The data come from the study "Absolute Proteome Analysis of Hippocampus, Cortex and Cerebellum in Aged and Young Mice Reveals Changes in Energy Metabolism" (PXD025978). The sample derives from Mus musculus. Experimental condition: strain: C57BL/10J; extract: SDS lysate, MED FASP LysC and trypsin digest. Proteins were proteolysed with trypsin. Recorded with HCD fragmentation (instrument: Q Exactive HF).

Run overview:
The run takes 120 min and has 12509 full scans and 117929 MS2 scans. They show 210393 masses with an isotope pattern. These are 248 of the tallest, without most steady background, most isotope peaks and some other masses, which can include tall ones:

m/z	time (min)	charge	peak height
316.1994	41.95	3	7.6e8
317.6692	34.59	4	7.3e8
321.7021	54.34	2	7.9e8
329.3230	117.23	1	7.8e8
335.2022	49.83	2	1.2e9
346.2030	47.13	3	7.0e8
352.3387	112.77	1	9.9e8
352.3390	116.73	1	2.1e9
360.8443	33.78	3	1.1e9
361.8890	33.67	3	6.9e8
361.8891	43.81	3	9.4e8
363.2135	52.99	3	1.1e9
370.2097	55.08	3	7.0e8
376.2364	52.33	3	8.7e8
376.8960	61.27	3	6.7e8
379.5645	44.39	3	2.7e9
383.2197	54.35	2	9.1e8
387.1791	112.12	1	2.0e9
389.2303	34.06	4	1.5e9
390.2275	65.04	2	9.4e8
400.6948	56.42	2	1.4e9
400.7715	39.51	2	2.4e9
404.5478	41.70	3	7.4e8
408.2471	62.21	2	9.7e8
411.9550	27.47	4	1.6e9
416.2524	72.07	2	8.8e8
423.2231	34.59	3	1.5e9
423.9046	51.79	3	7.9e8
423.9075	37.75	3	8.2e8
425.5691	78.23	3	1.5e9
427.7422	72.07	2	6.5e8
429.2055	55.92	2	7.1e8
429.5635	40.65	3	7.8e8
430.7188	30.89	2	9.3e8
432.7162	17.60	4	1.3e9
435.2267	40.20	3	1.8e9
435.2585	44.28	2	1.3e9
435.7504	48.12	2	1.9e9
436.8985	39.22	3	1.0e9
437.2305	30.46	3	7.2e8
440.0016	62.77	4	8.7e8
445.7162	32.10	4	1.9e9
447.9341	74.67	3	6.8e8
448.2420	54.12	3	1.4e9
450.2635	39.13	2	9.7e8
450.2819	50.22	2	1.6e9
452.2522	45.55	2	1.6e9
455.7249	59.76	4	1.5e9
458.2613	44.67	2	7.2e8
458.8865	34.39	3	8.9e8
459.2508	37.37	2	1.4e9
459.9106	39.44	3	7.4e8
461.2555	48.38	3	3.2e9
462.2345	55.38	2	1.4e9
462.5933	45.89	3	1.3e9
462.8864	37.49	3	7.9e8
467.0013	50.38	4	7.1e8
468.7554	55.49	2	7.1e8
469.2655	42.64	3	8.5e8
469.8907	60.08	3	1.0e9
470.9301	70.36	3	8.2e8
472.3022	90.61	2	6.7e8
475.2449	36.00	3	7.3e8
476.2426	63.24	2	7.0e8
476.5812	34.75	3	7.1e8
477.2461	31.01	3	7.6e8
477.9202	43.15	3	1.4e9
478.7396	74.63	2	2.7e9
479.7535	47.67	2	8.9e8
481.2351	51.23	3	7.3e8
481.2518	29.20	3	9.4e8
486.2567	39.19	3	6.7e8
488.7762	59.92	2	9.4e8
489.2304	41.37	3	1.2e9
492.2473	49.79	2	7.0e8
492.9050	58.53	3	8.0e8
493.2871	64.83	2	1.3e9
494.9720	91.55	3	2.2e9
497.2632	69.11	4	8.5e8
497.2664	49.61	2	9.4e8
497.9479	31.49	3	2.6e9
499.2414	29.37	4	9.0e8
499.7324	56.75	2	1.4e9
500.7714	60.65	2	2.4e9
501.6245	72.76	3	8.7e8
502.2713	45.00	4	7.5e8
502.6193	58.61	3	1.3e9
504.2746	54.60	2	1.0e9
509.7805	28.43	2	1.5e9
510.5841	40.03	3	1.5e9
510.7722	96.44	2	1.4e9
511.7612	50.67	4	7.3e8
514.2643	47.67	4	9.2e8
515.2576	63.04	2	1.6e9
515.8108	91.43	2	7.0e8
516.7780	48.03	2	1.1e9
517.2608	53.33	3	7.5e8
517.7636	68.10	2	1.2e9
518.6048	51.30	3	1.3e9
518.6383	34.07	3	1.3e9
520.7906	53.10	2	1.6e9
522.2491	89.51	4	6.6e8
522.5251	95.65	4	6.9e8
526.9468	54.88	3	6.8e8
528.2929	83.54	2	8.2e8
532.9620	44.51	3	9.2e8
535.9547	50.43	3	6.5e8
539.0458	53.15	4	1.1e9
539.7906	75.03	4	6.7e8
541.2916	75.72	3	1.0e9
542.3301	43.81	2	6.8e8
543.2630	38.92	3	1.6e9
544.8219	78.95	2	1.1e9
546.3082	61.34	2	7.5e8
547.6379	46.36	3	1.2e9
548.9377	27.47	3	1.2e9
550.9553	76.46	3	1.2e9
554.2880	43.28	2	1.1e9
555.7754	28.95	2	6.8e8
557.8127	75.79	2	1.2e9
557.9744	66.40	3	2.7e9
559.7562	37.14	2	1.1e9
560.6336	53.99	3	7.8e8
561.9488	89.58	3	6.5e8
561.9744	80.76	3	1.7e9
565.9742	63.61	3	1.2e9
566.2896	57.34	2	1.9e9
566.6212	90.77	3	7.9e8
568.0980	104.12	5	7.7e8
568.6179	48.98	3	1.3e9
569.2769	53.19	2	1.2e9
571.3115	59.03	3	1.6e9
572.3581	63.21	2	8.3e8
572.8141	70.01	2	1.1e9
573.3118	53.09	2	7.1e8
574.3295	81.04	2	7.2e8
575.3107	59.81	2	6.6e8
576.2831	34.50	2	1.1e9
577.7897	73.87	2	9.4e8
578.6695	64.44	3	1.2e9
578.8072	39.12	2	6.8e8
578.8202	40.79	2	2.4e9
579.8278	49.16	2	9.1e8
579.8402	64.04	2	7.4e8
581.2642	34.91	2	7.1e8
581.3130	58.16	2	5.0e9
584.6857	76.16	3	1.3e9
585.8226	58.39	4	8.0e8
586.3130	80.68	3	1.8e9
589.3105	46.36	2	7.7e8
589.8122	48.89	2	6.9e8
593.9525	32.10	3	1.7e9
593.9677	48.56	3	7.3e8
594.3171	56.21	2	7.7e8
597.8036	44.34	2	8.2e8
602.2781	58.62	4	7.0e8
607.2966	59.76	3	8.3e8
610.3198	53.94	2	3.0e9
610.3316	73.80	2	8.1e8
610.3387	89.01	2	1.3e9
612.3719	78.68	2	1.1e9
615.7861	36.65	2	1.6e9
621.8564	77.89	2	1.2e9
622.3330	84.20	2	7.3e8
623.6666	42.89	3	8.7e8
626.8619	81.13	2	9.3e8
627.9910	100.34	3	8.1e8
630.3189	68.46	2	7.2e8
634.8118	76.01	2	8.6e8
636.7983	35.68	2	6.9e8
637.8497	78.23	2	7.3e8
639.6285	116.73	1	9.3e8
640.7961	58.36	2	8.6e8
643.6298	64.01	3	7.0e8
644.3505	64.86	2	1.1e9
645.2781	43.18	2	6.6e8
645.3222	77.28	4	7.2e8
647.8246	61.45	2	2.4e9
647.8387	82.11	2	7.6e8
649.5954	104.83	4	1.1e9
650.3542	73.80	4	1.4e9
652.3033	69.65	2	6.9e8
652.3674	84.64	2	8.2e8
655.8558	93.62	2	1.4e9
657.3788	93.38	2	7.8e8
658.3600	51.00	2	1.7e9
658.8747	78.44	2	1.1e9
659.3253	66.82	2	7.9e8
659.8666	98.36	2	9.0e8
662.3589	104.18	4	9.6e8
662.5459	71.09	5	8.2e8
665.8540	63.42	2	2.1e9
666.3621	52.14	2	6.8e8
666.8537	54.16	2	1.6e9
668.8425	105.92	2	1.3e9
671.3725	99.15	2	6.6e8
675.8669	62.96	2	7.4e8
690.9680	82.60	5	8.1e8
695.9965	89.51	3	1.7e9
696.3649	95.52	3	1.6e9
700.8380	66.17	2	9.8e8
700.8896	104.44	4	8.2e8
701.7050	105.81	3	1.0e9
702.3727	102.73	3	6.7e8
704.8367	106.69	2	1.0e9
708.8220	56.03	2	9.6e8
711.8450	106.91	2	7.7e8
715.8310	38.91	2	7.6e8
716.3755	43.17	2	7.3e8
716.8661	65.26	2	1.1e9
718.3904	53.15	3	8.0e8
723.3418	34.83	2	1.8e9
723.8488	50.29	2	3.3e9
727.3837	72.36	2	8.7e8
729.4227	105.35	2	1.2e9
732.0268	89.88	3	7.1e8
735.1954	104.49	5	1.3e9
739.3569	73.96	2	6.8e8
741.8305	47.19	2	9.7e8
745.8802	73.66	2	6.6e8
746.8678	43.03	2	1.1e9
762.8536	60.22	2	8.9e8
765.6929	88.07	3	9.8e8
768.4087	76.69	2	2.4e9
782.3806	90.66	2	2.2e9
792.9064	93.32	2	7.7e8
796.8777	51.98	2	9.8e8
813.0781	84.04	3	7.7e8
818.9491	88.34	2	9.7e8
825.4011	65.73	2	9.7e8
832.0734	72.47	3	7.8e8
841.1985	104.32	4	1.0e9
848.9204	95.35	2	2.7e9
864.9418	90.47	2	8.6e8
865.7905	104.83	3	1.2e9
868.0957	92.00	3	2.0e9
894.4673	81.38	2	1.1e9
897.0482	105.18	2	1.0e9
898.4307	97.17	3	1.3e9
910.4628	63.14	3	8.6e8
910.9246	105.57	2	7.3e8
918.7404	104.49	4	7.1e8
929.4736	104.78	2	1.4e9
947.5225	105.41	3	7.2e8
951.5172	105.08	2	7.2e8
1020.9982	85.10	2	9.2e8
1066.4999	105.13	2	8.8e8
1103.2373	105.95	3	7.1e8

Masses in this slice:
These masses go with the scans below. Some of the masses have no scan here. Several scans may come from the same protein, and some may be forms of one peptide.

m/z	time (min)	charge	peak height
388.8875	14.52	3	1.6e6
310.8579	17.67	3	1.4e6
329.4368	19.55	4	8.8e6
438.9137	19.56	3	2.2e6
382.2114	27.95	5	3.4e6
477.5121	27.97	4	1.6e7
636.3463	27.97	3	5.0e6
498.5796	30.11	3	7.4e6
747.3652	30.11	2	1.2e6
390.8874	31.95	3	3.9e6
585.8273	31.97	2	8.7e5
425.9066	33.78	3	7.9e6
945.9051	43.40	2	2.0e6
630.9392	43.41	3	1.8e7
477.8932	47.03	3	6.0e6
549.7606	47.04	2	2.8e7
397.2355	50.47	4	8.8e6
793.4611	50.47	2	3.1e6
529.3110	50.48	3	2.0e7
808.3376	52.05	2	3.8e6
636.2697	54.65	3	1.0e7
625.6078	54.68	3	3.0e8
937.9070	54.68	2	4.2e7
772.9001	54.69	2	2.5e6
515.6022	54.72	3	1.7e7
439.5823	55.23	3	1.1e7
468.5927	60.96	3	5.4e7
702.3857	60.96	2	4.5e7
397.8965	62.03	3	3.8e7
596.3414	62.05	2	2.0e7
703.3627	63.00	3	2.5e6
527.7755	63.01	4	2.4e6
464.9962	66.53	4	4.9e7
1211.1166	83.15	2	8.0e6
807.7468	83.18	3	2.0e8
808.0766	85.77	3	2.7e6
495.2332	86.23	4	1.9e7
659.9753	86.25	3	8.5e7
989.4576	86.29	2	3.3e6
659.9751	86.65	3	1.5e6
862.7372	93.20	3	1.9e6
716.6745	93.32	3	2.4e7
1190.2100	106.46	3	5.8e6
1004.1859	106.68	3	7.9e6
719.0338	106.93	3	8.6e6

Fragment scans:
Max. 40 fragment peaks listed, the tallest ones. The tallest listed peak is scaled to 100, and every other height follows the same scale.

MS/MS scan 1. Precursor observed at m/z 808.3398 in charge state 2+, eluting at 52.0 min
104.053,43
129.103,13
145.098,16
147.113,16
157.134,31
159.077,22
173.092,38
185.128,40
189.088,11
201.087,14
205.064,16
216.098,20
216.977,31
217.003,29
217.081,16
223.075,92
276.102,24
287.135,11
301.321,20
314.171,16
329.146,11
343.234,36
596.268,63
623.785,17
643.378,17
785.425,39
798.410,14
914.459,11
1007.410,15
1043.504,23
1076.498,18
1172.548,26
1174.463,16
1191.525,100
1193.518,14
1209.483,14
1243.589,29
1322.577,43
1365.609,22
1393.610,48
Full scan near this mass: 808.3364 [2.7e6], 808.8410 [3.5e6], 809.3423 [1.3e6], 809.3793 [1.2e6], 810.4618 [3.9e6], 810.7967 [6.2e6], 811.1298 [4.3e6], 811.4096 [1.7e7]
Possible peptides:
* LAEQAERYDDMATC (confidence 0.99)
Fragment assignments:
- y2, 223.075
- b2, 185.128
- b3, 314.171
- b7, 798.410
- b9, 1076.498
- b10, 1191.525
- b10++, 596.268
- b11, 1322.577
- b12, 1393.610
- y2-H2O, 205.064
- y3-H2O, 276.102
- a2, 157.134
- a12, 1365.609
- internal AT-CO, 145.098
- internal AT, 173.092
- internal AE, 201.087
- internal AEQ, 329.146
- imm M, 104.053

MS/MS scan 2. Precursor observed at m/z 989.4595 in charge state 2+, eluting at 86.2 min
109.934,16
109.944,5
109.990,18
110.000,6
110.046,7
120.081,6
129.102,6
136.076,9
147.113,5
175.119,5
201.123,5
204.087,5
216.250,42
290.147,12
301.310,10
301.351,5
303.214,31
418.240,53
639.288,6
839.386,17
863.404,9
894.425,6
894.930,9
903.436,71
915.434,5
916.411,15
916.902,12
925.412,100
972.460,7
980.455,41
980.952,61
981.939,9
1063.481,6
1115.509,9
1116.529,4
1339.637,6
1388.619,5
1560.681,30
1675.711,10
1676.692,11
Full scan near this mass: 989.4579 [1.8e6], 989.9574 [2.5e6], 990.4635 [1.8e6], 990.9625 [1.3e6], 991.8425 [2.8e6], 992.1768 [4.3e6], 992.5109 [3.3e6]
Possible peptides:
* GDYFRYLAEVACGDDRK (confidence 0.99)
Fragment assignments:
- y1, 147.113
- y2, 303.214
- y3, 418.240
- y8, 863.404
- y10, 1063.481
- y12, 1339.637
- y15++, 903.436
- b5, 639.288
- b7, 915.434
- b9, 1115.509
- b12, 1388.619
- b14, 1560.681
- b15, 1675.711
- b16++, 916.411
- y1-H2O, 129.102
- y15-H2O++, 894.425
- y15-NH3++, 894.930
- precursor-H2O++, 980.455
- precursor-NH3++, 980.952
- imm F, 120.081
- imm Y, 136.076

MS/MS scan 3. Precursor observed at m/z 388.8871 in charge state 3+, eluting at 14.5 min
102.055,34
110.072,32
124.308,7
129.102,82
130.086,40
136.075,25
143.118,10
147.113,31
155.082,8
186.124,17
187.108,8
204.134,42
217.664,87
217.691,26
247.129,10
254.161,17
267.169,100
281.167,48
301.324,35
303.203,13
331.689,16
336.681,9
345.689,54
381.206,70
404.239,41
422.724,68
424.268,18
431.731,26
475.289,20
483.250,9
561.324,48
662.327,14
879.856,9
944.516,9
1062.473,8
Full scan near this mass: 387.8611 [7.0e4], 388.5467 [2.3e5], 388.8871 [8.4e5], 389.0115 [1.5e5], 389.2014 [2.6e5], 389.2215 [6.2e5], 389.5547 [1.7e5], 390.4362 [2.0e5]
Possible peptides:
* PRLGHEATVGK (confidence 0.99)
Fragment assignments:
- y1, 147.113
- y2, 204.134
- y3, 303.203
- y5, 475.289
- b2, 254.161
- b4, 424.268
- b5, 561.324
- b5++, 281.167
- b6++, 345.689
- b7++, 381.206
- b8++, 431.731
- y1-H2O, 129.102
- y1-NH3, 130.086
- y2-H2O, 186.124
- y2-NH3, 187.108
- b6-H2O++, 336.681
- b8-H2O++, 422.724
- imm E, 102.055
- imm H, 110.072

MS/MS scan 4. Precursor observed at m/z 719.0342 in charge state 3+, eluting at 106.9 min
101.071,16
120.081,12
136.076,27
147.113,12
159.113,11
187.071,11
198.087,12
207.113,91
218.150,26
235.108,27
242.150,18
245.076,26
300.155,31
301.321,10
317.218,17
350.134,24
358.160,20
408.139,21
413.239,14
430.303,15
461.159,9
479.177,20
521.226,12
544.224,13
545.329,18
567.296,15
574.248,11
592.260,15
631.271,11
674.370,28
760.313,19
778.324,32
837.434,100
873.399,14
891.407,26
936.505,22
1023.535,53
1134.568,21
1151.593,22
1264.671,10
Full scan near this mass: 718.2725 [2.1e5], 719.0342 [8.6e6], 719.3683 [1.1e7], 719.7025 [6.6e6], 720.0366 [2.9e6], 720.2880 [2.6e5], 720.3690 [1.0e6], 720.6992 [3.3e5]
Possible peptides:
* SFDELGEIIQSVYEDLVAK (confidence 0.99)
Fragment assignments:
- y1, 147.113
- y2, 218.150
- y3, 317.218
- y3++, 159.113
- y4, 430.303
- y5, 545.329
- y6, 674.370
- y7, 837.434
- y8, 936.505
- y9, 1023.535
- y10, 1151.593
- y11, 1264.671
- b2, 235.108
- b3, 350.134
- b4, 479.177
- b5, 592.260
- b7, 778.324
- b8, 891.407
- y10-NH3, 1134.568
- y10-H2O++, 567.296
- b5-H2O, 574.248
- b6-H2O, 631.271
- b7-H2O, 760.313
- b8-H2O, 873.399
- a2, 207.113
- internal GE, 187.071
- internal IQ, 242.150
- internal DE, 245.076
- internal ELG, 300.155
- internal DEL, 358.160
- internal YED, 408.139
- internal LGEI, 413.239
- internal YEDL, 521.226
- imm Q, 101.071
- imm F, 120.081
- imm Y, 136.076

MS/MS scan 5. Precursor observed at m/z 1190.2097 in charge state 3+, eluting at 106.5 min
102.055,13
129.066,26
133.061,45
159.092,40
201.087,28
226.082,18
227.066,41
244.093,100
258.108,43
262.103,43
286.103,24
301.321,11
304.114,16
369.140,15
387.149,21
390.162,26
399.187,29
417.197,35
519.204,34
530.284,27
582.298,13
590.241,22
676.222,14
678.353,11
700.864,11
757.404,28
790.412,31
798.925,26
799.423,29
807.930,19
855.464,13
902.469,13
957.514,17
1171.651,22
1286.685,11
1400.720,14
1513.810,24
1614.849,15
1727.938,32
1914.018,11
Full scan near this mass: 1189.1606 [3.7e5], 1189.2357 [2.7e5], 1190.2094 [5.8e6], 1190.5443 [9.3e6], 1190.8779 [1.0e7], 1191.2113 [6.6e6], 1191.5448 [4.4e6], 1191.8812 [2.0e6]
Possible peptides:
* DSTLIMQLLRDNLTLWTSDSAGEECDAAEGAEN (confidence 0.99)
Fragment assignments:
- y1, 133.061
- y2, 262.103
- y4, 390.162
- y5, 519.204
- y6, 590.241
- b3, 304.114
- b4, 417.197
- b5, 530.284
- b8, 902.469
- b10, 1171.651
- b11, 1286.685
- b12, 1400.720
- b12++, 700.864
- b13, 1513.810
- b13++, 757.404
- b14, 1614.849
- b14++, 807.930
- b15, 1727.938
- b16, 1914.018
- b16++, 957.514
- y2-H2O, 244.093
- b3-H2O, 286.103
- b4-H2O, 399.187
- b14-H2O++, 798.925
- b14-NH3++, 799.423
- b15-H2O++, 855.464
- internal AG, 129.066
- internal AE, 201.087
- internal AGE, 258.108
- internal AGEE, 387.149
- imm E, 102.055
- imm W, 159.092

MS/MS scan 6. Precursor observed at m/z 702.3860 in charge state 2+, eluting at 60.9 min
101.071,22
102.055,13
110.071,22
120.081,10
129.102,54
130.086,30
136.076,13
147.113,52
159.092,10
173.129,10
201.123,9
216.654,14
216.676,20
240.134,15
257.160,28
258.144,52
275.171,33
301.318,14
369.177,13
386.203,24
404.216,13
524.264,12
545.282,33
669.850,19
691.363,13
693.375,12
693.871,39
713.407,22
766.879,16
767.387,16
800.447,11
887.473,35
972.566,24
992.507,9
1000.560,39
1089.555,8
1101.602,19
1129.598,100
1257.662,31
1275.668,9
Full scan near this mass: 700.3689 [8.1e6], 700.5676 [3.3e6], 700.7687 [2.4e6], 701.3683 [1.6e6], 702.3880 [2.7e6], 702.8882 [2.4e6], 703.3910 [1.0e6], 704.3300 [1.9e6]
Possible peptides:
* SAWRVISSIEQK (confidence 0.99)
Fragment assignments:
- y1, 147.113
- y2, 275.171
- y3, 404.216
- y6, 691.363
- b6, 713.407
- b7, 800.447
- b8, 887.473
- b9, 1000.560
- b10, 1129.598
- b11, 1257.662
- y1-H2O, 129.102
- y1-NH3, 130.086
- y2-H2O, 257.160
- y2-NH3, 258.144
- y3-H2O, 386.203
- a9, 972.566
- a10, 1101.602
- precursor-H2O++, 693.375
- precursor-NH3++, 693.871
- internal IS-CO, 173.129
- internal IS, 201.123
- imm Q, 101.071
- imm E, 102.055
- imm W, 159.092

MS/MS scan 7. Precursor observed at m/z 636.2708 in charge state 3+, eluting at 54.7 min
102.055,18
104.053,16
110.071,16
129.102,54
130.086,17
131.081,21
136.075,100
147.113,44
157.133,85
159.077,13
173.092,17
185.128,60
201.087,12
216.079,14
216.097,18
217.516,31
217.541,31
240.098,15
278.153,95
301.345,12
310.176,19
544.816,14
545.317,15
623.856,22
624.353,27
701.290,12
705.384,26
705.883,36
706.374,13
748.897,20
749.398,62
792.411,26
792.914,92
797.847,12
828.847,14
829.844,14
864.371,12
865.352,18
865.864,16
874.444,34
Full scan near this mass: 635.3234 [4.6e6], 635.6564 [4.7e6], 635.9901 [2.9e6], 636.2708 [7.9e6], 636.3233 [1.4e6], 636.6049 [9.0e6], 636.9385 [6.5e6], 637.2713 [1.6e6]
Possible peptides:
* LAEQAERYDDM(ox)ATCM(ox)K (confidence 0.60)
Fragment assignments:
- y1, 147.113
- b2, 185.128
- y1-H2O, 129.102
- y1-NH3, 130.086
- a2, 157.133
- imm E, 102.055
- imm M, 104.053
- imm Y, 136.075

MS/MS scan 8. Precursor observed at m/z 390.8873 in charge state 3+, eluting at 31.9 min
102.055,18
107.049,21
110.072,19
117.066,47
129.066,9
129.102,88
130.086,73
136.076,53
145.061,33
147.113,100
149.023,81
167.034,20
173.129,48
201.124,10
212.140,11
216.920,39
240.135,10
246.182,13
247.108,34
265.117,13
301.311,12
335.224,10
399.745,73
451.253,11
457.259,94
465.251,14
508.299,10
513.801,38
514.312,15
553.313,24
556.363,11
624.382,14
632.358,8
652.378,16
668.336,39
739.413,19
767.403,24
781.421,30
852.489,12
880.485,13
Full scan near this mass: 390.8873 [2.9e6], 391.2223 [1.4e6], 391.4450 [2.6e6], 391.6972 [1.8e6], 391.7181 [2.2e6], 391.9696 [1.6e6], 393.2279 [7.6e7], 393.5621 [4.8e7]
Possible peptides:
* GSLDERPVAVK (confidence 0.99)
Fragment assignments:
- y1, 147.113
- y2, 246.182
- y6++, 335.224
- y7++, 399.745
- y8++, 457.259
- y9++, 513.801
- b2, 145.061
- y1-H2O, 129.102
- y1-NH3, 130.086
- b3-H2O, 240.135
- a2, 117.066
- imm E, 102.055

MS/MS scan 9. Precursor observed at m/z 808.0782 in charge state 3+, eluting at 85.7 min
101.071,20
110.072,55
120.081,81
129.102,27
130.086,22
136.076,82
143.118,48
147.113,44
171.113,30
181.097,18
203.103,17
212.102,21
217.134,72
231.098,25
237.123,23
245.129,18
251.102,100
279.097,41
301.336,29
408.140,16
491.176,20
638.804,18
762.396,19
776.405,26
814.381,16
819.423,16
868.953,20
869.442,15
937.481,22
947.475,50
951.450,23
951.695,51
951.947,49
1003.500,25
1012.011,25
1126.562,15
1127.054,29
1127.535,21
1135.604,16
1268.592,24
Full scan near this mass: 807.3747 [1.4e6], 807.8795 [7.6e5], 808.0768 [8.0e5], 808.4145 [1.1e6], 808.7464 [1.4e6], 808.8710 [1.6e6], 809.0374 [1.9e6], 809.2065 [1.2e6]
Possible peptides:
* AVTEQGAELSNEERN(deam)LLSVAYK (confidence 0.30)
* AVTEQGAELSN(deam)EERNLLSVAYK (confidence 0.20)
Fragment assignments, assuming the first:
- y1, 147.113
- y13++, 762.396
- y17++, 947.475
- y20++, 1126.562
- b2, 171.113
- y1-H2O, 129.102
- y1-NH3, 130.086
- a2, 143.118
- imm Q, 101.071
- imm Y, 136.076
- y20++ isotope, 1127.054

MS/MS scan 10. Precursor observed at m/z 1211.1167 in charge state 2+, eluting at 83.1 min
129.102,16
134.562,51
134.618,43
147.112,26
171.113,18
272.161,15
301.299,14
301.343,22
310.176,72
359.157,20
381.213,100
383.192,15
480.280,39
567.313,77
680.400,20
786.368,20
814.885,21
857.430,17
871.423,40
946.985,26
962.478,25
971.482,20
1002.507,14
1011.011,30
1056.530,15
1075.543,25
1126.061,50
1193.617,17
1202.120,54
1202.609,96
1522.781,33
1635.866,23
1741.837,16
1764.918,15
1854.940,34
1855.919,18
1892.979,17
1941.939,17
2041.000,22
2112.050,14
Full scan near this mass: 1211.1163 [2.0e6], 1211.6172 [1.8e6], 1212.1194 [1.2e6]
Possible peptides:
* AVTEQGAELSNEERNLLSVAYK (confidence 0.99)
Fragment assignments:
- y1, 147.112
- y2, 310.176
- y3, 381.213
- y4, 480.280
- y5, 567.313
- y6, 680.400
- y13, 1522.781
- y14, 1635.866
- y15, 1764.918
- y17, 1892.979
- y17++, 946.985
- y18++, 1011.011
- y19++, 1075.543
- y20++, 1126.061
- b2, 171.113
- b3, 272.161
- b8, 786.368
- b15++, 814.885
- b16, 1741.837
- b16++, 871.423
- b17, 1854.940
- b18, 1941.939
- b18++, 971.482
- b19, 2041.000
- b20, 2112.050
- b20++, 1056.530
- y1-H2O, 129.102
- y18-NH3++, 1002.507
- b4-H2O, 383.192
- b18-H2O++, 962.478
- precursor-H2O++, 1202.120
- precursor-NH3++, 1202.609
- internal TEQ, 359.157

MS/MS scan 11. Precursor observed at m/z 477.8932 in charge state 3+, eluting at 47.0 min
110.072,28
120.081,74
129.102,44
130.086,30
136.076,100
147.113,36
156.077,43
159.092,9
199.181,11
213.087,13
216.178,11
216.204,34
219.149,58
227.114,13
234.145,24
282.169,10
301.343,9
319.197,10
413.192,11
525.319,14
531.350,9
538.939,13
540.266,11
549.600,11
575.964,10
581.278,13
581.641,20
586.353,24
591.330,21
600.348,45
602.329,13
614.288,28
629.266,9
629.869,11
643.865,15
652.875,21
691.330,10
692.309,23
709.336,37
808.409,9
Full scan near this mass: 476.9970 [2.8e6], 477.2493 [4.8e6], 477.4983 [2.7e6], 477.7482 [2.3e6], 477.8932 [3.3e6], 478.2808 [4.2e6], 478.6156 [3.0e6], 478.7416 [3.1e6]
Possible peptides:
* YARVTPDTDWAH (confidence 0.90)
Fragment assignments:
- y1, 156.077
- y2, 227.114
- y3, 413.192
- y5, 629.266
- b5, 591.330
- imm H, 110.072
- imm Y, 136.076
- imm W, 159.092

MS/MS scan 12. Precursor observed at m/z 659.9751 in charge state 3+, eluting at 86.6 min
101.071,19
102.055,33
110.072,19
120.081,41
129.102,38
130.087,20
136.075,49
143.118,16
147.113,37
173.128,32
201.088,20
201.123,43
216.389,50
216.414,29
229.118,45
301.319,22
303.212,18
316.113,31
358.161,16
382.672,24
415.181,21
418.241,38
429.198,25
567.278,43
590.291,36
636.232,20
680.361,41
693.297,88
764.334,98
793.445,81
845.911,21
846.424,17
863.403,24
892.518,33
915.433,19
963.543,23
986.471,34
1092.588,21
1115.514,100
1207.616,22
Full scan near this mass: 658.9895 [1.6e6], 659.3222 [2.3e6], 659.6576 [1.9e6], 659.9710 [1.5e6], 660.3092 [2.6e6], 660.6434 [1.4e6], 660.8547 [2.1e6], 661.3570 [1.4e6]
The same neutral mass as scan 2, at another charge and at about the same time. Recurring here: scan 2's b7, b9, y1, y2, y3 and y8.
Possible peptides:
* GDYFRYLAEVACGDDRK (confidence 0.99)
Fragment assignments:
- y1, 147.113
- y2, 303.212
- y3, 418.241
- y5, 590.291
- y6, 693.297
- y7, 764.334
- y7++, 382.672
- y8, 863.403
- b7, 915.433
- b8, 986.471
- b9, 1115.514
- y1-H2O, 129.102
- y1-NH3, 130.087
- internal AE, 201.088
- internal EV-CO, 201.123
- internal EV, 229.118
- imm E, 102.055
- imm F, 120.081
- imm Y, 136.075

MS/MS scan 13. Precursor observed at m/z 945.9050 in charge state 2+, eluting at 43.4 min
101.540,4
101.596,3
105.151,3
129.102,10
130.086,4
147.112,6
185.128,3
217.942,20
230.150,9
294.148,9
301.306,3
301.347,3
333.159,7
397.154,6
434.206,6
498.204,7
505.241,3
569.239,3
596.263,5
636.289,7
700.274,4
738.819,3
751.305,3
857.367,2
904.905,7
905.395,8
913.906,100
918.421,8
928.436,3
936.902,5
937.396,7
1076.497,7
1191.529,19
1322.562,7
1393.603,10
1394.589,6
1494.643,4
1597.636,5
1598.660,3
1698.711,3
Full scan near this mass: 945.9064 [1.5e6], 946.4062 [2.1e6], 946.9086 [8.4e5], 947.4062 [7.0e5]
Compared with scan 1, this peptide measures about 275.13 Da heavier. The peaks in common include that scan's b2, b9, b10, b10++, b11 and b12. Moved by the same mass: scan 1's y2 to 498.204 (y4 here).
Possible peptides:
* LAEQAERYDDMATCM(ox)K (confidence 0.99)
Fragment assignments:
- y1, 147.112
- y2, 294.148
- y3, 397.154
- y4, 498.204
- y5, 569.239
- y6, 700.274
- b2, 185.128
- b9, 1076.497
- b10, 1191.529
- b10++, 596.263
- b11, 1322.562
- b12, 1393.603
- b13, 1494.643
- b14, 1597.636
- y1-H2O, 129.102
- y1-NH3, 130.086
- y2-CH4SO, 230.150
- y3-CH4SO, 333.159
- y4-CH4SO, 434.206
- y5-CH4SO, 505.241
- y7-CH4SO, 751.305
- b13-H2O++, 738.819
- precursor-CH4SO++, 913.906
- precursor-H2O++, 936.902
- precursor-NH3++, 937.396

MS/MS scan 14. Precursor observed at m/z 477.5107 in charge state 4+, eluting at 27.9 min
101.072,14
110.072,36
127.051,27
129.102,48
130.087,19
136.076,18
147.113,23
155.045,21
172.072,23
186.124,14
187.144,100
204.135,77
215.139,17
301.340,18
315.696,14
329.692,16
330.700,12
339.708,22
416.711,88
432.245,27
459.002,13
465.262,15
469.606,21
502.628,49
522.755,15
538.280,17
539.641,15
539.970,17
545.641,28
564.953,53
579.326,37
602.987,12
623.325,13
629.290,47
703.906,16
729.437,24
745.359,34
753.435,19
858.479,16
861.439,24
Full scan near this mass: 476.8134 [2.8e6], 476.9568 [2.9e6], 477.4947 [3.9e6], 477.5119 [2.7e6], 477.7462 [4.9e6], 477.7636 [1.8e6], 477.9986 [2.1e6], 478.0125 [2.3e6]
Possible peptides:
* GNTEVARIHAENAIRQK (confidence 0.99)
Fragment assignments:
- y1, 147.113
- y6, 729.437
- y7, 858.479
- y8++, 465.262
- y12++, 703.906
- y12+++, 469.606
- y13++, 753.435
- y13+++, 502.628
- y14+++, 545.641
- y15+++, 579.326
- b2, 172.072
- y1-H2O, 129.102
- y1-NH3, 130.087
- b2-NH3, 155.045
- imm Q, 101.072
- imm H, 110.072

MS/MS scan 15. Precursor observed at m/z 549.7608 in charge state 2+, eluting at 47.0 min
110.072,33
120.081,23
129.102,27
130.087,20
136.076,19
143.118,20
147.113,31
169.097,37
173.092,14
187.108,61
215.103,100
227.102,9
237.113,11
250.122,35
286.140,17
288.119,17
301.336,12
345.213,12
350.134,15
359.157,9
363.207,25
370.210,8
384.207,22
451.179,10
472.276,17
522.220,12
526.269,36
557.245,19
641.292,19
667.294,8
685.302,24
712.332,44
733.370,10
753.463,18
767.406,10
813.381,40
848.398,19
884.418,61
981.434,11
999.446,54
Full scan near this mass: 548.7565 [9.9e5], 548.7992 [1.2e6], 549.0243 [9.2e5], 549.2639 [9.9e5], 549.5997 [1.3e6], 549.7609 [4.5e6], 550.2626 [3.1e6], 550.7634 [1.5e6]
Possible peptides:
* VDATADYICK (confidence 0.99)
Fragment assignments:
- y1, 147.113
- y2, 250.122
- y3, 363.207
- y4, 526.269
- y5, 641.292
- y6, 712.332
- y7, 813.381
- y8, 884.418
- y9, 999.446
- b2, 215.103
- b3, 286.140
- y1-H2O, 129.102
- y1-NH3, 130.087
- y9-H2O, 981.434
- a2, 187.108
- internal AT, 173.092
- internal DAT, 288.119
- internal ADY, 350.134
- internal DATA, 359.157
- imm Y, 136.076

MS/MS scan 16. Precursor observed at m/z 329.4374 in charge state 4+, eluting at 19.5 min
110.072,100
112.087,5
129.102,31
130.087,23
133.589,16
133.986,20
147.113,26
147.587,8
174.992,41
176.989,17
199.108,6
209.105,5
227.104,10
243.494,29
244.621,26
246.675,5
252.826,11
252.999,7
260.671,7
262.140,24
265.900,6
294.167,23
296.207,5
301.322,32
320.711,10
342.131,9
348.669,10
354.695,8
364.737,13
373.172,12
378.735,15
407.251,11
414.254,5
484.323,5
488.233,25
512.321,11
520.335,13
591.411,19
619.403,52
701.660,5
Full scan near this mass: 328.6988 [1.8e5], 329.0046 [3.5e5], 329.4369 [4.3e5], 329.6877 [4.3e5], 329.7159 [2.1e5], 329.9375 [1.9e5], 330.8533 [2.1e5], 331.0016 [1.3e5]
Possible peptides:
* RHLLVHAPEDK (confidence 0.99)
Fragment assignments:
- y1, 147.113
- y2, 262.140
- y4, 488.233
- y4++, 244.621
- y6++, 348.669
- b2, 294.167
- b2++, 147.587
- b3, 407.251
- b4, 520.335
- b4++, 260.671
- b5, 619.403
- b6++, 378.735
- b6+++, 252.826
- b7++, 414.254
- y1-H2O, 129.102
- y1-NH3, 130.087
- y3-H2O, 373.172
- a5, 591.411
- internal PE-CO, 199.108
- internal HA, 209.105
- internal PE, 227.104
- internal PED, 342.131
- imm H, 110.072
- imm R-NH3, 112.087

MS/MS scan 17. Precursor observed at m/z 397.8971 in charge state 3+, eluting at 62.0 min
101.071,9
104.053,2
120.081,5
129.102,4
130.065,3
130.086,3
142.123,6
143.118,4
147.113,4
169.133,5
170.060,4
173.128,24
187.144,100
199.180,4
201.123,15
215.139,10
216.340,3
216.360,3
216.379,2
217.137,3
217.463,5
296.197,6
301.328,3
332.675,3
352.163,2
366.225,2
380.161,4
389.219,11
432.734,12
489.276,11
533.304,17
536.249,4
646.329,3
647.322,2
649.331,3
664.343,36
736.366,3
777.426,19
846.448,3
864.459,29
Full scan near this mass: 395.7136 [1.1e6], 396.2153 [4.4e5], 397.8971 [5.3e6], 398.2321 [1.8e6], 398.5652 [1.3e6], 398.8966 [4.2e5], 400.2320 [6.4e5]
Possible peptides:
* TILSLMTREK (confidence 0.99)
Fragment assignments:
- y1, 147.113
- y4, 533.304
- y5, 664.343
- y5++, 332.675
- y6, 777.426
- y6++, 389.219
- y7, 864.459
- y7++, 432.734
- y8++, 489.276
- b2, 215.139
- y1-H2O, 129.102
- y1-NH3, 130.086
- y5-H2O, 646.329
- y5-NH3, 647.322
- y7-H2O, 846.448
- a2, 187.144
- internal LS-CO, 173.128
- internal LS, 201.123
- imm M, 104.053

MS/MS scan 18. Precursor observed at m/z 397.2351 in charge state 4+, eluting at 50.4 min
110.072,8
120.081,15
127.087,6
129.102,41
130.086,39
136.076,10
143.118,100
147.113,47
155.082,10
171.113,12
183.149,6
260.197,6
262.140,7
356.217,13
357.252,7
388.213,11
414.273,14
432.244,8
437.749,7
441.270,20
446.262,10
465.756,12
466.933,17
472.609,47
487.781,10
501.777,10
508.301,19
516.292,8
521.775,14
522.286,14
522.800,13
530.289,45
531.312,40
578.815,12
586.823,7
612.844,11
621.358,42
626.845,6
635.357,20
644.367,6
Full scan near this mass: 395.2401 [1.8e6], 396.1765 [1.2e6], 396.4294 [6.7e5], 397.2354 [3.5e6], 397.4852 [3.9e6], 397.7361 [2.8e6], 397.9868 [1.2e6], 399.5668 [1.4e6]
Possible peptides:
* GIVRAIRDYQGPLK (confidence 0.99)
Fragment assignments:
- y1, 147.113
- y2, 260.197
- y3, 357.252
- y4, 414.273
- y12+++, 472.609
- b2, 171.113
- b8++, 441.270
- b9++, 522.800
- y1-H2O, 129.102
- y1-NH3, 130.086
- a2, 143.118
- internal GP-CO, 127.087
- internal GP, 155.082
- imm Y, 136.076

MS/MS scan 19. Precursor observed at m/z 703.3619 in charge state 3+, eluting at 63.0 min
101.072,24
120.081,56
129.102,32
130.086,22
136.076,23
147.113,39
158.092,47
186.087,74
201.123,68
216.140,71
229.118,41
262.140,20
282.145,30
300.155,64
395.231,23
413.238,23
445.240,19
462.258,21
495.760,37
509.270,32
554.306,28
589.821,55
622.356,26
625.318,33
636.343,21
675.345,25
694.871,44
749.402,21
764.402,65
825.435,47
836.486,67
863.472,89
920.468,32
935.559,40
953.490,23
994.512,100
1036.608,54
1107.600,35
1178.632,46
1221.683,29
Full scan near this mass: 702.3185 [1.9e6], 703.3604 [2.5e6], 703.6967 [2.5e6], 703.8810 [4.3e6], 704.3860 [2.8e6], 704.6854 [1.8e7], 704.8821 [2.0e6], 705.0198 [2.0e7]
Possible peptides:
* LHRQVDGTTFQSIYSLDK (confidence 0.90)
Fragment assignments:
- y1, 147.113
- y2, 262.140
- y4, 462.258
- y5, 625.318
- y7, 825.435
- y8, 953.490
- b6, 749.402
- y1-H2O, 129.102
- y1-NH3, 130.086
- y16-H2O++, 920.468
- b8-H2O++, 445.240
- b9-H2O++, 495.760
- imm Q, 101.072
- imm F, 120.081
- imm Y, 136.076

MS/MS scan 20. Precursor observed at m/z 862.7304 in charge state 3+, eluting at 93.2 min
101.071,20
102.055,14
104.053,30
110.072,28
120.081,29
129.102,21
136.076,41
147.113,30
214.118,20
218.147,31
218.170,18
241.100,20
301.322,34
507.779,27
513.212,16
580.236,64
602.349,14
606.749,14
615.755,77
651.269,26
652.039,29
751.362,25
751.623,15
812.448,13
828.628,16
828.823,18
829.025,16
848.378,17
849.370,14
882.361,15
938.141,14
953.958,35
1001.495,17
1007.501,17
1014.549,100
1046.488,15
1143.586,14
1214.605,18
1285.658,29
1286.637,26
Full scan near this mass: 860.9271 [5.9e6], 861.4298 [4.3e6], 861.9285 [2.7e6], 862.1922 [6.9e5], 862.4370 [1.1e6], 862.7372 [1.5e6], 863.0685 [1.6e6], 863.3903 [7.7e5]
Possible peptides:
* QGLHSMNMMEAAAAEPSLDLDNLK (confidence 0.90)
Fragment assignments:
- y1, 147.113
- y5, 602.349
- y9, 1014.549
- y9++, 507.779
- y10, 1143.586
- y12, 1285.658
- b10++, 580.236
- b11++, 615.755
- b12++, 651.269
- y1-H2O, 129.102
- y7-H2O, 812.448
- b8-NH3, 882.361
- b11-H2O++, 606.749
- a1, 101.071
- internal AAA, 214.118
- imm E, 102.055
- imm M, 104.053
- imm H, 110.072

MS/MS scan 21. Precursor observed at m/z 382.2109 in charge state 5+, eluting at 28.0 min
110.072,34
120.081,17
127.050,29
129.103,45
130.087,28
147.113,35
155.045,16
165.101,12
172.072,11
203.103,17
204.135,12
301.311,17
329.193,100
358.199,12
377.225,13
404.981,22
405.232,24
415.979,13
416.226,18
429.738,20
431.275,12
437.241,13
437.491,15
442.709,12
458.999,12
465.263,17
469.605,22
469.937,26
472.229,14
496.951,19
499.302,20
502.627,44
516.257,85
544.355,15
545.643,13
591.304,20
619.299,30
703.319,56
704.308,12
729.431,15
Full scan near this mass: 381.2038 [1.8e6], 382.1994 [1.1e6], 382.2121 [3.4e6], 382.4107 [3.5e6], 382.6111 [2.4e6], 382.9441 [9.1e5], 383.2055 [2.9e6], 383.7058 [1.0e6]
The same neutral mass as scan 14, at another charge and at about the same time. The peaks in common include that scan's b2, y1, y6, y8++, y12+++, y13+++ and y14+++.
Possible peptides:
* GNTEVARIHAENAIRQK (confidence 0.99)
Fragment assignments:
- y1, 147.113
- y3, 431.275
- y4, 544.355
- y6, 729.431
- y7++, 429.738
- y8++, 465.263
- y12+++, 469.605
- y13+++, 502.627
- y14+++, 545.643
- b2, 172.072
- y1-H2O, 129.103
- y1-NH3, 130.087
- b2-NH3, 155.045
- imm H, 110.072
- y12+++ isotope, 469.937

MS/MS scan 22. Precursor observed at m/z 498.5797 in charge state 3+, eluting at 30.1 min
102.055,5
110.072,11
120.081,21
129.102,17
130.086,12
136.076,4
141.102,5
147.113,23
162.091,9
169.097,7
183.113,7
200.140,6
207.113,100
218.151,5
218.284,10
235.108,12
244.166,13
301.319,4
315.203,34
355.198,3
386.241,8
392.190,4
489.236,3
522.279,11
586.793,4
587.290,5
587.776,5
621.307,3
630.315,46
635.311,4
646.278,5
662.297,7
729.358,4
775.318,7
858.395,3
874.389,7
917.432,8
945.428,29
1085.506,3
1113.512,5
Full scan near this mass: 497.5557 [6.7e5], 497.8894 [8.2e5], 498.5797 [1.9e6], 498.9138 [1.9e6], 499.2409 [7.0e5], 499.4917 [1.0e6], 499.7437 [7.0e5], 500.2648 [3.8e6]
Possible peptides:
* SFSESRADEVAPAK (confidence 0.99)
Fragment assignments:
- y1, 147.113
- y2, 218.151
- y3, 315.203
- y4, 386.241
- y10++, 522.279
- y12++, 630.315
- b2, 235.108
- y1-H2O, 129.102
- y1-NH3, 130.086
- y2-H2O, 200.140
- y12-H2O++, 621.307
- a2, 207.113
- internal AP-CO, 141.102
- internal AP, 169.097
- imm E, 102.055
- imm F, 120.081

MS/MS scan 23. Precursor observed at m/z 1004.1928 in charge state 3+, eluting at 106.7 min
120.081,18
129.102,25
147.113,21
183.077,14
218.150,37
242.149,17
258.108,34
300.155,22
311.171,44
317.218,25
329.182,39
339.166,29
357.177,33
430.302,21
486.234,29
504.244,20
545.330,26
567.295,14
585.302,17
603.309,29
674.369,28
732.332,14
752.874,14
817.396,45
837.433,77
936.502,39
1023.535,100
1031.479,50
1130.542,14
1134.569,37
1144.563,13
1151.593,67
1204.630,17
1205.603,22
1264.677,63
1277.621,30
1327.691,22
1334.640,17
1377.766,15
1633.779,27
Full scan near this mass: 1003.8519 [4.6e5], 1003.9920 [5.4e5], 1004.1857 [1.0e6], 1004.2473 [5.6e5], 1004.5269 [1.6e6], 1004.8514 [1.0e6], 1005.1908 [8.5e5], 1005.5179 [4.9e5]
Relative to scan 4, this peptide measures about 855.48 Da heavier. Shared peaks include that scan's y4, y5, y6, y7, y8, y9, y10 and y11. Shifted by that mass: scan 4's b3 to 1205.603 (b11 here), b4 to 1334.640 (b12 here), b7 to 1633.779 (b15 here).
Possible peptides:
* EAGVFVPRSFDELGEIIQSVYEDLVAK (confidence 0.90)
Fragment assignments:
- y1, 147.113
- y2, 218.150
- y3, 317.218
- y4, 430.302
- y5, 545.330
- y6, 674.369
- y7, 837.433
- y8, 936.502
- y9, 1023.535
- y10, 1151.593
- y11, 1264.677
- y12, 1377.766
- y21++, 1204.630
- y23++, 1327.691
- b3, 258.108
- b4, 357.177
- b5, 504.244
- b6, 603.309
- b11, 1205.603
- b12, 1334.640
- b14++, 752.874
- b15, 1633.779
- b15++, 817.396
- y1-H2O, 129.102
- y10-NH3, 1134.569
- y10-H2O++, 567.295
- b2-H2O, 183.077
- b4-H2O, 339.166
- b5-H2O, 486.234
- b6-H2O, 585.302
- a4, 329.182
- internal IQ, 242.149
- internal ELG, 300.155
- internal PRSFDE, 732.332
- imm F, 120.081

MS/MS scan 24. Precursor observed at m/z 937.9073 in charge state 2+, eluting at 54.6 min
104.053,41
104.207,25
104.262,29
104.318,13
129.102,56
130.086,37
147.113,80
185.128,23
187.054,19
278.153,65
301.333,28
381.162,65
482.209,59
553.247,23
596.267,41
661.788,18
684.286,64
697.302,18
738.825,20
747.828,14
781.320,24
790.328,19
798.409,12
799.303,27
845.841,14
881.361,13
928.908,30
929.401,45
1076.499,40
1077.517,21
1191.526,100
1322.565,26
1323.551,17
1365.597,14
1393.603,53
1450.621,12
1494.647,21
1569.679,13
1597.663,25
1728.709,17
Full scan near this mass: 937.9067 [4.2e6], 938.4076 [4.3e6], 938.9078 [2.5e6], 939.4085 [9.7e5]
Compared with scan 13, the neutral mass is about 16.00 Da lighter. Shared peaks include that scan's b9, b10, b10++, b11, b12, b13, b14 and y1. Moved by the same mass: scan 13's y2 to 278.153, y3 to 381.162, y4 to 482.209, y5 to 553.247, y6 to 684.286.
Possible peptides:
* LAEQAERYDDMATCMK (confidence 0.99)
Fragment assignments:
- y1, 147.113
- y2, 278.153
- y3, 381.162
- y4, 482.209
- y5, 553.247
- y6, 684.286
- y13++, 781.320
- y14++, 845.841
- y15++, 881.361
- b2, 185.128
- b7, 798.409
- b9, 1076.499
- b10, 1191.526
- b10++, 596.267
- b11, 1322.565
- b11++, 661.788
- b12, 1393.603
- b12++, 697.302
- b13, 1494.647
- b13++, 747.828
- b14, 1597.663
- b15, 1728.709
- y1-H2O, 129.102
- y1-NH3, 130.086
- b13-H2O++, 738.825
- b14-H2O++, 790.328
- precursor-H2O++, 928.908
- precursor-NH3++, 929.401
- imm M, 104.053

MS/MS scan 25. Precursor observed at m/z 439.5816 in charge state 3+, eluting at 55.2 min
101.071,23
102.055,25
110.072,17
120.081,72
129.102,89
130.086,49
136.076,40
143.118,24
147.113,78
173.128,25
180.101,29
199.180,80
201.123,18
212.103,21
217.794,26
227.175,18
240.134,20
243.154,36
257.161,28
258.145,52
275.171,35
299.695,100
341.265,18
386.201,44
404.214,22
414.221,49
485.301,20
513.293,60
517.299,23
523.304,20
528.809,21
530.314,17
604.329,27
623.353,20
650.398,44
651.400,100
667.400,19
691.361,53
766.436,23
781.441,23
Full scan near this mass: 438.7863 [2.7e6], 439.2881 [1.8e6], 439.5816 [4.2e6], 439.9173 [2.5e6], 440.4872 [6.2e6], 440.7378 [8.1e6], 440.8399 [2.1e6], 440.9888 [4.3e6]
Relative to scan 6, the neutral mass is about 87.03 Da lighter. Shared peaks include scan 6's y1, y2, y3 and y6.
Possible peptides:
* AWRVISSIEQK (confidence 0.85)
* AWRVLSSIEQK (confidence 0.15)
Fragment assignments, assuming the first:
- y1, 147.113
- y2, 275.171
- y3, 404.214
- y4, 517.299
- y5, 604.329
- y6, 691.361
- y9++, 530.314
- y10++, 623.353
- b3, 414.221
- b4, 513.293
- y1-H2O, 129.102
- y1-NH3, 130.086
- y2-H2O, 257.161
- y2-NH3, 258.145
- y3-H2O, 386.201
- a4, 485.301
- imm Q, 101.071
- imm E, 102.055

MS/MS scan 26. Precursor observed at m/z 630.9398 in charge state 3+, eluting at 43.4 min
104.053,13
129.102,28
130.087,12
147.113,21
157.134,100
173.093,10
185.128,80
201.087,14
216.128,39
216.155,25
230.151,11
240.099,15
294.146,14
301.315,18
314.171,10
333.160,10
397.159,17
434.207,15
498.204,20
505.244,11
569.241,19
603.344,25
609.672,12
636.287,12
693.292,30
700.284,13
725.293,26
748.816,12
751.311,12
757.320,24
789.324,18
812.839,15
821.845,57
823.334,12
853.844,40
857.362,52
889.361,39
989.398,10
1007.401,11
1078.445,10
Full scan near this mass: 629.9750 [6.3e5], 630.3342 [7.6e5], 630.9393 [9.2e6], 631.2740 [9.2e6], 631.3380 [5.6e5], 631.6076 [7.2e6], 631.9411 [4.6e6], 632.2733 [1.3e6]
The same neutral mass as scan 13, at another charge and at about the same time. The peaks in common include scan 13's b2, y1, y2, y3, y4, y5 and y6.
Possible peptides:
* LAEQAERYDDMATCM(ox)K (confidence 0.99)
Fragment assignments:
- y1, 147.113
- y2, 294.146
- y3, 397.159
- y4, 498.204
- y5, 569.241
- y6, 700.284
- y12++, 725.293
- y13++, 789.324
- y14++, 853.844
- y15++, 889.361
- b2, 185.128
- b3, 314.171
- y1-H2O, 129.102
- y1-NH3, 130.087
- y2-CH4SO, 230.151
- y3-CH4SO, 333.160
- y4-CH4SO, 434.207
- y5-CH4SO, 505.244
- y6-CH4SO, 636.287
- y7-CH4SO, 751.311
- y12-CH4SO++, 693.292
- y13-CH4SO++, 757.320
- y14-CH4SO++, 821.845
- y15-CH4SO++, 857.362
- a2, 157.134
- internal AT, 173.093
- internal AE, 201.087
- imm M, 104.053

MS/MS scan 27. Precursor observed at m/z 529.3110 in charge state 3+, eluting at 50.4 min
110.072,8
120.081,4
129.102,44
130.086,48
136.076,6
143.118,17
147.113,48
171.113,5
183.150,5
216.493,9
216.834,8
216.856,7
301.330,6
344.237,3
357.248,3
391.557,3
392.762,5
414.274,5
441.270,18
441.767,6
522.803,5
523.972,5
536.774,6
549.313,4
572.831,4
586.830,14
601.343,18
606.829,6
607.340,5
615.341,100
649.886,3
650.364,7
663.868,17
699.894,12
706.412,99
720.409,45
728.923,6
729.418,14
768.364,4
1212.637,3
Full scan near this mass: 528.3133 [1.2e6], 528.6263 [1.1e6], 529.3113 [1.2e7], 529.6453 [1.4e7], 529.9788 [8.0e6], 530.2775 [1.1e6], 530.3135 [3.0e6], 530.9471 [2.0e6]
Same neutral mass as scan 18, in a different charge state and at about the same time. Shared peaks include that scan's b2, b8++, b9++, y1, y3 and y4.
Possible peptides:
* GIVRAIRDYQGPLK (confidence 0.99)
Fragment assignments:
- y1, 147.113
- y3, 357.248
- y4, 414.274
- b2, 171.113
- b8++, 441.270
- b9++, 522.803
- b10++, 586.830
- b11++, 615.341
- b12++, 663.868
- b13++, 720.409
- y1-H2O, 129.102
- y1-NH3, 130.086
- y11-NH3++, 650.364
- y12-NH3++, 699.894
- b11-NH3++, 606.829
- a2, 143.118
- imm Y, 136.076

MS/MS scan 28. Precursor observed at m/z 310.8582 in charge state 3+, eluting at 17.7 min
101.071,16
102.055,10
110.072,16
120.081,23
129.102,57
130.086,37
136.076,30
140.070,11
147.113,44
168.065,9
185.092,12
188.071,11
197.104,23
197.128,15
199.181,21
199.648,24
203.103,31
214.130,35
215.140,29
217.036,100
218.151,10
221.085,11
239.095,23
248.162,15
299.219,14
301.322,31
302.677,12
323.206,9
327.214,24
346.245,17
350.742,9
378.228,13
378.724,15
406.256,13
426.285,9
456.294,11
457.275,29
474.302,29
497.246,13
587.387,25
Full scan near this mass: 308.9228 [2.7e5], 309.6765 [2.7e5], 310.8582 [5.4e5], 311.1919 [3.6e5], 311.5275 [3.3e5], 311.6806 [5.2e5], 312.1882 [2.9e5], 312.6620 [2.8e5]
Possible peptides:
* TELIQKAK (confidence 0.99)
Fragment assignments:
- y1, 147.113
- y2, 218.151
- y3, 346.245
- y4, 474.302
- y5, 587.387
- y6++, 350.742
- b4, 457.275
- y1-H2O, 129.102
- y1-NH3, 130.086
- y4-H2O, 456.294
- y7-H2O++, 406.256
- a2, 203.103
- imm Q, 101.071
- imm E, 102.055

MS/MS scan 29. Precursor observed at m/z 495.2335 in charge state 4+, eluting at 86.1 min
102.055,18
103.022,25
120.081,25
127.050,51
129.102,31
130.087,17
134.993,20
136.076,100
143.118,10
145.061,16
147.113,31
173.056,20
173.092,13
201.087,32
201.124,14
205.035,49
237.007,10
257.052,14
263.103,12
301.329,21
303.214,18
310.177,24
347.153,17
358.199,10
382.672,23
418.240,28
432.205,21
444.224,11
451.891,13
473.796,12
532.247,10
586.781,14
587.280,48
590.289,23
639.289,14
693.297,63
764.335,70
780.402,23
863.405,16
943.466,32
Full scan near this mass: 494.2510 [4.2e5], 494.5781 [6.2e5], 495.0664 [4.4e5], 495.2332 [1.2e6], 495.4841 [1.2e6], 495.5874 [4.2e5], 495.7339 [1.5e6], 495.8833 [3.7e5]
Same neutral mass as scan 2, at another charge and at about the same time. Shared peaks include scan 2's b5, y1, y2, y3 and y8.
Possible peptides:
* GDYFRYLAEVACGDDRK (confidence 0.99)
Fragment assignments:
- y1, 147.113
- y2, 303.214
- y3, 418.240
- y5, 590.289
- y6, 693.297
- y6++, 347.153
- y7, 764.335
- y7++, 382.672
- y8, 863.405
- y8++, 432.205
- y10++, 532.247
- b2, 173.056
- b5, 639.289
- y1-H2O, 129.102
- y1-NH3, 130.087
- a2, 145.061
- internal AE-CO, 173.092
- internal AE, 201.087
- imm E, 102.055
- imm F, 120.081
- imm Y, 136.076

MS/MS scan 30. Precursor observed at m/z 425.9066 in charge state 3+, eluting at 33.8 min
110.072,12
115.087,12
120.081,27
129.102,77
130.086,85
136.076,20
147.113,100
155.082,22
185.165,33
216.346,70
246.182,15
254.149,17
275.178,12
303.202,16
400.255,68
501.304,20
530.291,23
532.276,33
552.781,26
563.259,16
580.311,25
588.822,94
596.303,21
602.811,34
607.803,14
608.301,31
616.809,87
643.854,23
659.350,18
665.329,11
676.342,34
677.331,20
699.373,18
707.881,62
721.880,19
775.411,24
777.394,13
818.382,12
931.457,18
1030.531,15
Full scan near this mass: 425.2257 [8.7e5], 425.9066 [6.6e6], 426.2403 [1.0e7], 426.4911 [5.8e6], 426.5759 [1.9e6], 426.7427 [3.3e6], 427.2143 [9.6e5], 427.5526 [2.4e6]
Possible peptides:
* VLRYQDTPGVK (confidence 0.99)
Fragment assignments:
- y1, 147.113
- y2, 246.182
- y3, 303.202
- y4, 400.255
- y5, 501.304
- y9++, 532.276
- y10++, 588.822
- b6, 775.411
- b9, 1030.531
- y1-H2O, 129.102
- y1-NH3, 130.086
- y10-NH3++, 580.311
- a2, 185.165
- internal PG, 155.082
- internal PGV, 254.149
- internal RYQD, 563.259
- imm Y, 136.076

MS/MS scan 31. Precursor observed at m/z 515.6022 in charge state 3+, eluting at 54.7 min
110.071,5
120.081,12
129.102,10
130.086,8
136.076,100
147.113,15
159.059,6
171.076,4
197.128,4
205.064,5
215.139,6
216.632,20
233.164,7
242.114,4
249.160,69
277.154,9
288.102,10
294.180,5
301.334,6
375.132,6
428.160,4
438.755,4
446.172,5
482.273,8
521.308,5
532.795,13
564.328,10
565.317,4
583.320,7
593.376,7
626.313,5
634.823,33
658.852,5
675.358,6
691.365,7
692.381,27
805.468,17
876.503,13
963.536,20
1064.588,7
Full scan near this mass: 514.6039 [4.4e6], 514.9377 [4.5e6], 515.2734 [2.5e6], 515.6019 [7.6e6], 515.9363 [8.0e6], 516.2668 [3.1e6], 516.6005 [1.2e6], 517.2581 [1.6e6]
Possible peptides:
* YICTTSAIQNRFK (confidence 0.99)
Fragment assignments:
- y1, 147.113
- y2, 294.180
- y4, 564.328
- y5, 692.381
- y6, 805.468
- y7, 876.503
- y7++, 438.755
- y8, 963.536
- y8++, 482.273
- y9, 1064.588
- y9++, 532.795
- y10++, 583.320
- y11++, 634.823
- y12++, 691.365
- b2, 277.154
- b11++, 626.313
- y1-H2O, 129.102
- y1-NH3, 130.086
- y5-NH3, 675.358
- a2, 249.160
- internal CT, 205.064
- imm F, 120.081
- imm Y, 136.076

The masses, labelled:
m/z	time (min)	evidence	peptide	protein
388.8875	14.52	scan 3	PRLGHEATVGK	Acly
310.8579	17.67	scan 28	TELIQKAK	Ywhaq
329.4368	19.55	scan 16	RHLLVHAPEDK	Acly
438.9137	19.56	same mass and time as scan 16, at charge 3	RHLLVHAPEDK	Acly
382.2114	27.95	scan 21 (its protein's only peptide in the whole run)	GNTEVARIHAENAIRQK	Chmp1b2 (rests on one peptide)
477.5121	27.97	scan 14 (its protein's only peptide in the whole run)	GNTEVARIHAENAIRQK	Chmp1b2 (rests on one peptide)
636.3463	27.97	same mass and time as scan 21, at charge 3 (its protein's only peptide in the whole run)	GNTEVARIHAENAIRQK	Chmp1b2 (rests on one peptide)
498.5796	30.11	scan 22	SFSESRADEVAPAK	Acly
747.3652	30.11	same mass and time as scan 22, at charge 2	SFSESRADEVAPAK	Acly
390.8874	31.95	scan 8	GSLDERPVAVK	Bmpr2
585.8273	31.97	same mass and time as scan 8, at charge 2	GSLDERPVAVK	Bmpr2
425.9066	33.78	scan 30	VLRYQDTPGVK	Acly
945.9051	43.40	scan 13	LAEQAERYDDMATCM(ox)K	Ywhaq
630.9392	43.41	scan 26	LAEQAERYDDMATCM(ox)K	Ywhaq
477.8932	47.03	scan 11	YARVTPDTDWAH	Acly
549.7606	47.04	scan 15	VDATADYICK	Acly
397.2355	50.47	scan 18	GIVRAIRDYQGPLK	Acly
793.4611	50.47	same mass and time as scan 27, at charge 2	GIVRAIRDYQGPLK	Acly
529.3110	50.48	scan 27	GIVRAIRDYQGPLK	Acly
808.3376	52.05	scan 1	LAEQAERYDDMATC	Ywhaq
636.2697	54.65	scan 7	LAEQAERYDDM(ox)ATCM(ox)K (uncertain)	Ywhaq, if the peptide is right
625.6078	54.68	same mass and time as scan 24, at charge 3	LAEQAERYDDMATCMK	Ywhaq
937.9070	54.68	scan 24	LAEQAERYDDMATCMK	Ywhaq
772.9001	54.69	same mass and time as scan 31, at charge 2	YICTTSAIQNRFK	Acly
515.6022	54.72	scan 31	YICTTSAIQNRFK	Acly
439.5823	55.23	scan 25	AWRVISSIEQK	Ywhaq (or a close relative)
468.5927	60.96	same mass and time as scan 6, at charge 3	SAWRVISSIEQK	Ywhaq
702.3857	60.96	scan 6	SAWRVISSIEQK	Ywhaq
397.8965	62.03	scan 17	TILSLMTREK	Acly
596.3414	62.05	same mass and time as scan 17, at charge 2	TILSLMTREK	Acly
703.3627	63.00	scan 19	LHRQVDGTTFQSIYSLDK	Mrpl58
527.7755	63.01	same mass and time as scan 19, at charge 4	LHRQVDGTTFQSIYSLDK	Mrpl58
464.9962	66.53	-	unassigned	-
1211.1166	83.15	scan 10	AVTEQGAELSNEERNLLSVAYK	Ywhaq
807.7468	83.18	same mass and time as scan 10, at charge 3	AVTEQGAELSNEERNLLSVAYK	Ywhaq
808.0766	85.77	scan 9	AVTEQGAELSNEERN(deam)LLSVAYK (only a guess)	Ywhaq, if the peptide is right
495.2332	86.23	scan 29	GDYFRYLAEVACGDDRK	Ywhaq
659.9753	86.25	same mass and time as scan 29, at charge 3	GDYFRYLAEVACGDDRK	Ywhaq
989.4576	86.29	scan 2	GDYFRYLAEVACGDDRK	Ywhaq
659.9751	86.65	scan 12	GDYFRYLAEVACGDDRK	Ywhaq
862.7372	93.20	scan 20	QGLHSMNMMEAAAAEPSLDLDNLK	Bmpr2
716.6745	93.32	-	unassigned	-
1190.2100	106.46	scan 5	DSTLIMQLLRDNLTLWTSDSAGEECDAAEGAEN	Ywhaq
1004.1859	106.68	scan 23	EAGVFVPRSFDELGEIIQSVYEDLVAK	Acly
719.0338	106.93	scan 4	SFDELGEIIQSVYEDLVAK	Acly

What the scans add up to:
- Scans 1, 2, 5, 6, 10, 12, 13, 24, 25, 26, 28 and 29: 8 peptides of 14-3-3 protein theta (Ywhaq, P68254). These scans cover residues 4-49, 57-68, 123-139 and 213-245 of its 245 residues. 1 of the peptides could also come from a close relative. Scans 7 and 9 may belong here too.
- Scans 3, 4, 11, 15, 16, 17, 18, 22, 23, 27, 30 and 31: 11 peptides of ATP-citrate synthase (Acly, Q91V92). These scans cover residues 18-42, 87-97, 167-177, 221-230, 322-331, 356-369, 455-468, 691-701 and 771-797 of its 1091 residues.
- Scans 8 and 20: 2 peptides of Bone morphogenetic protein receptor type-2 (Bmpr2, O35607). These scans cover residues 181-204 and 220-230 of its 1038 residues.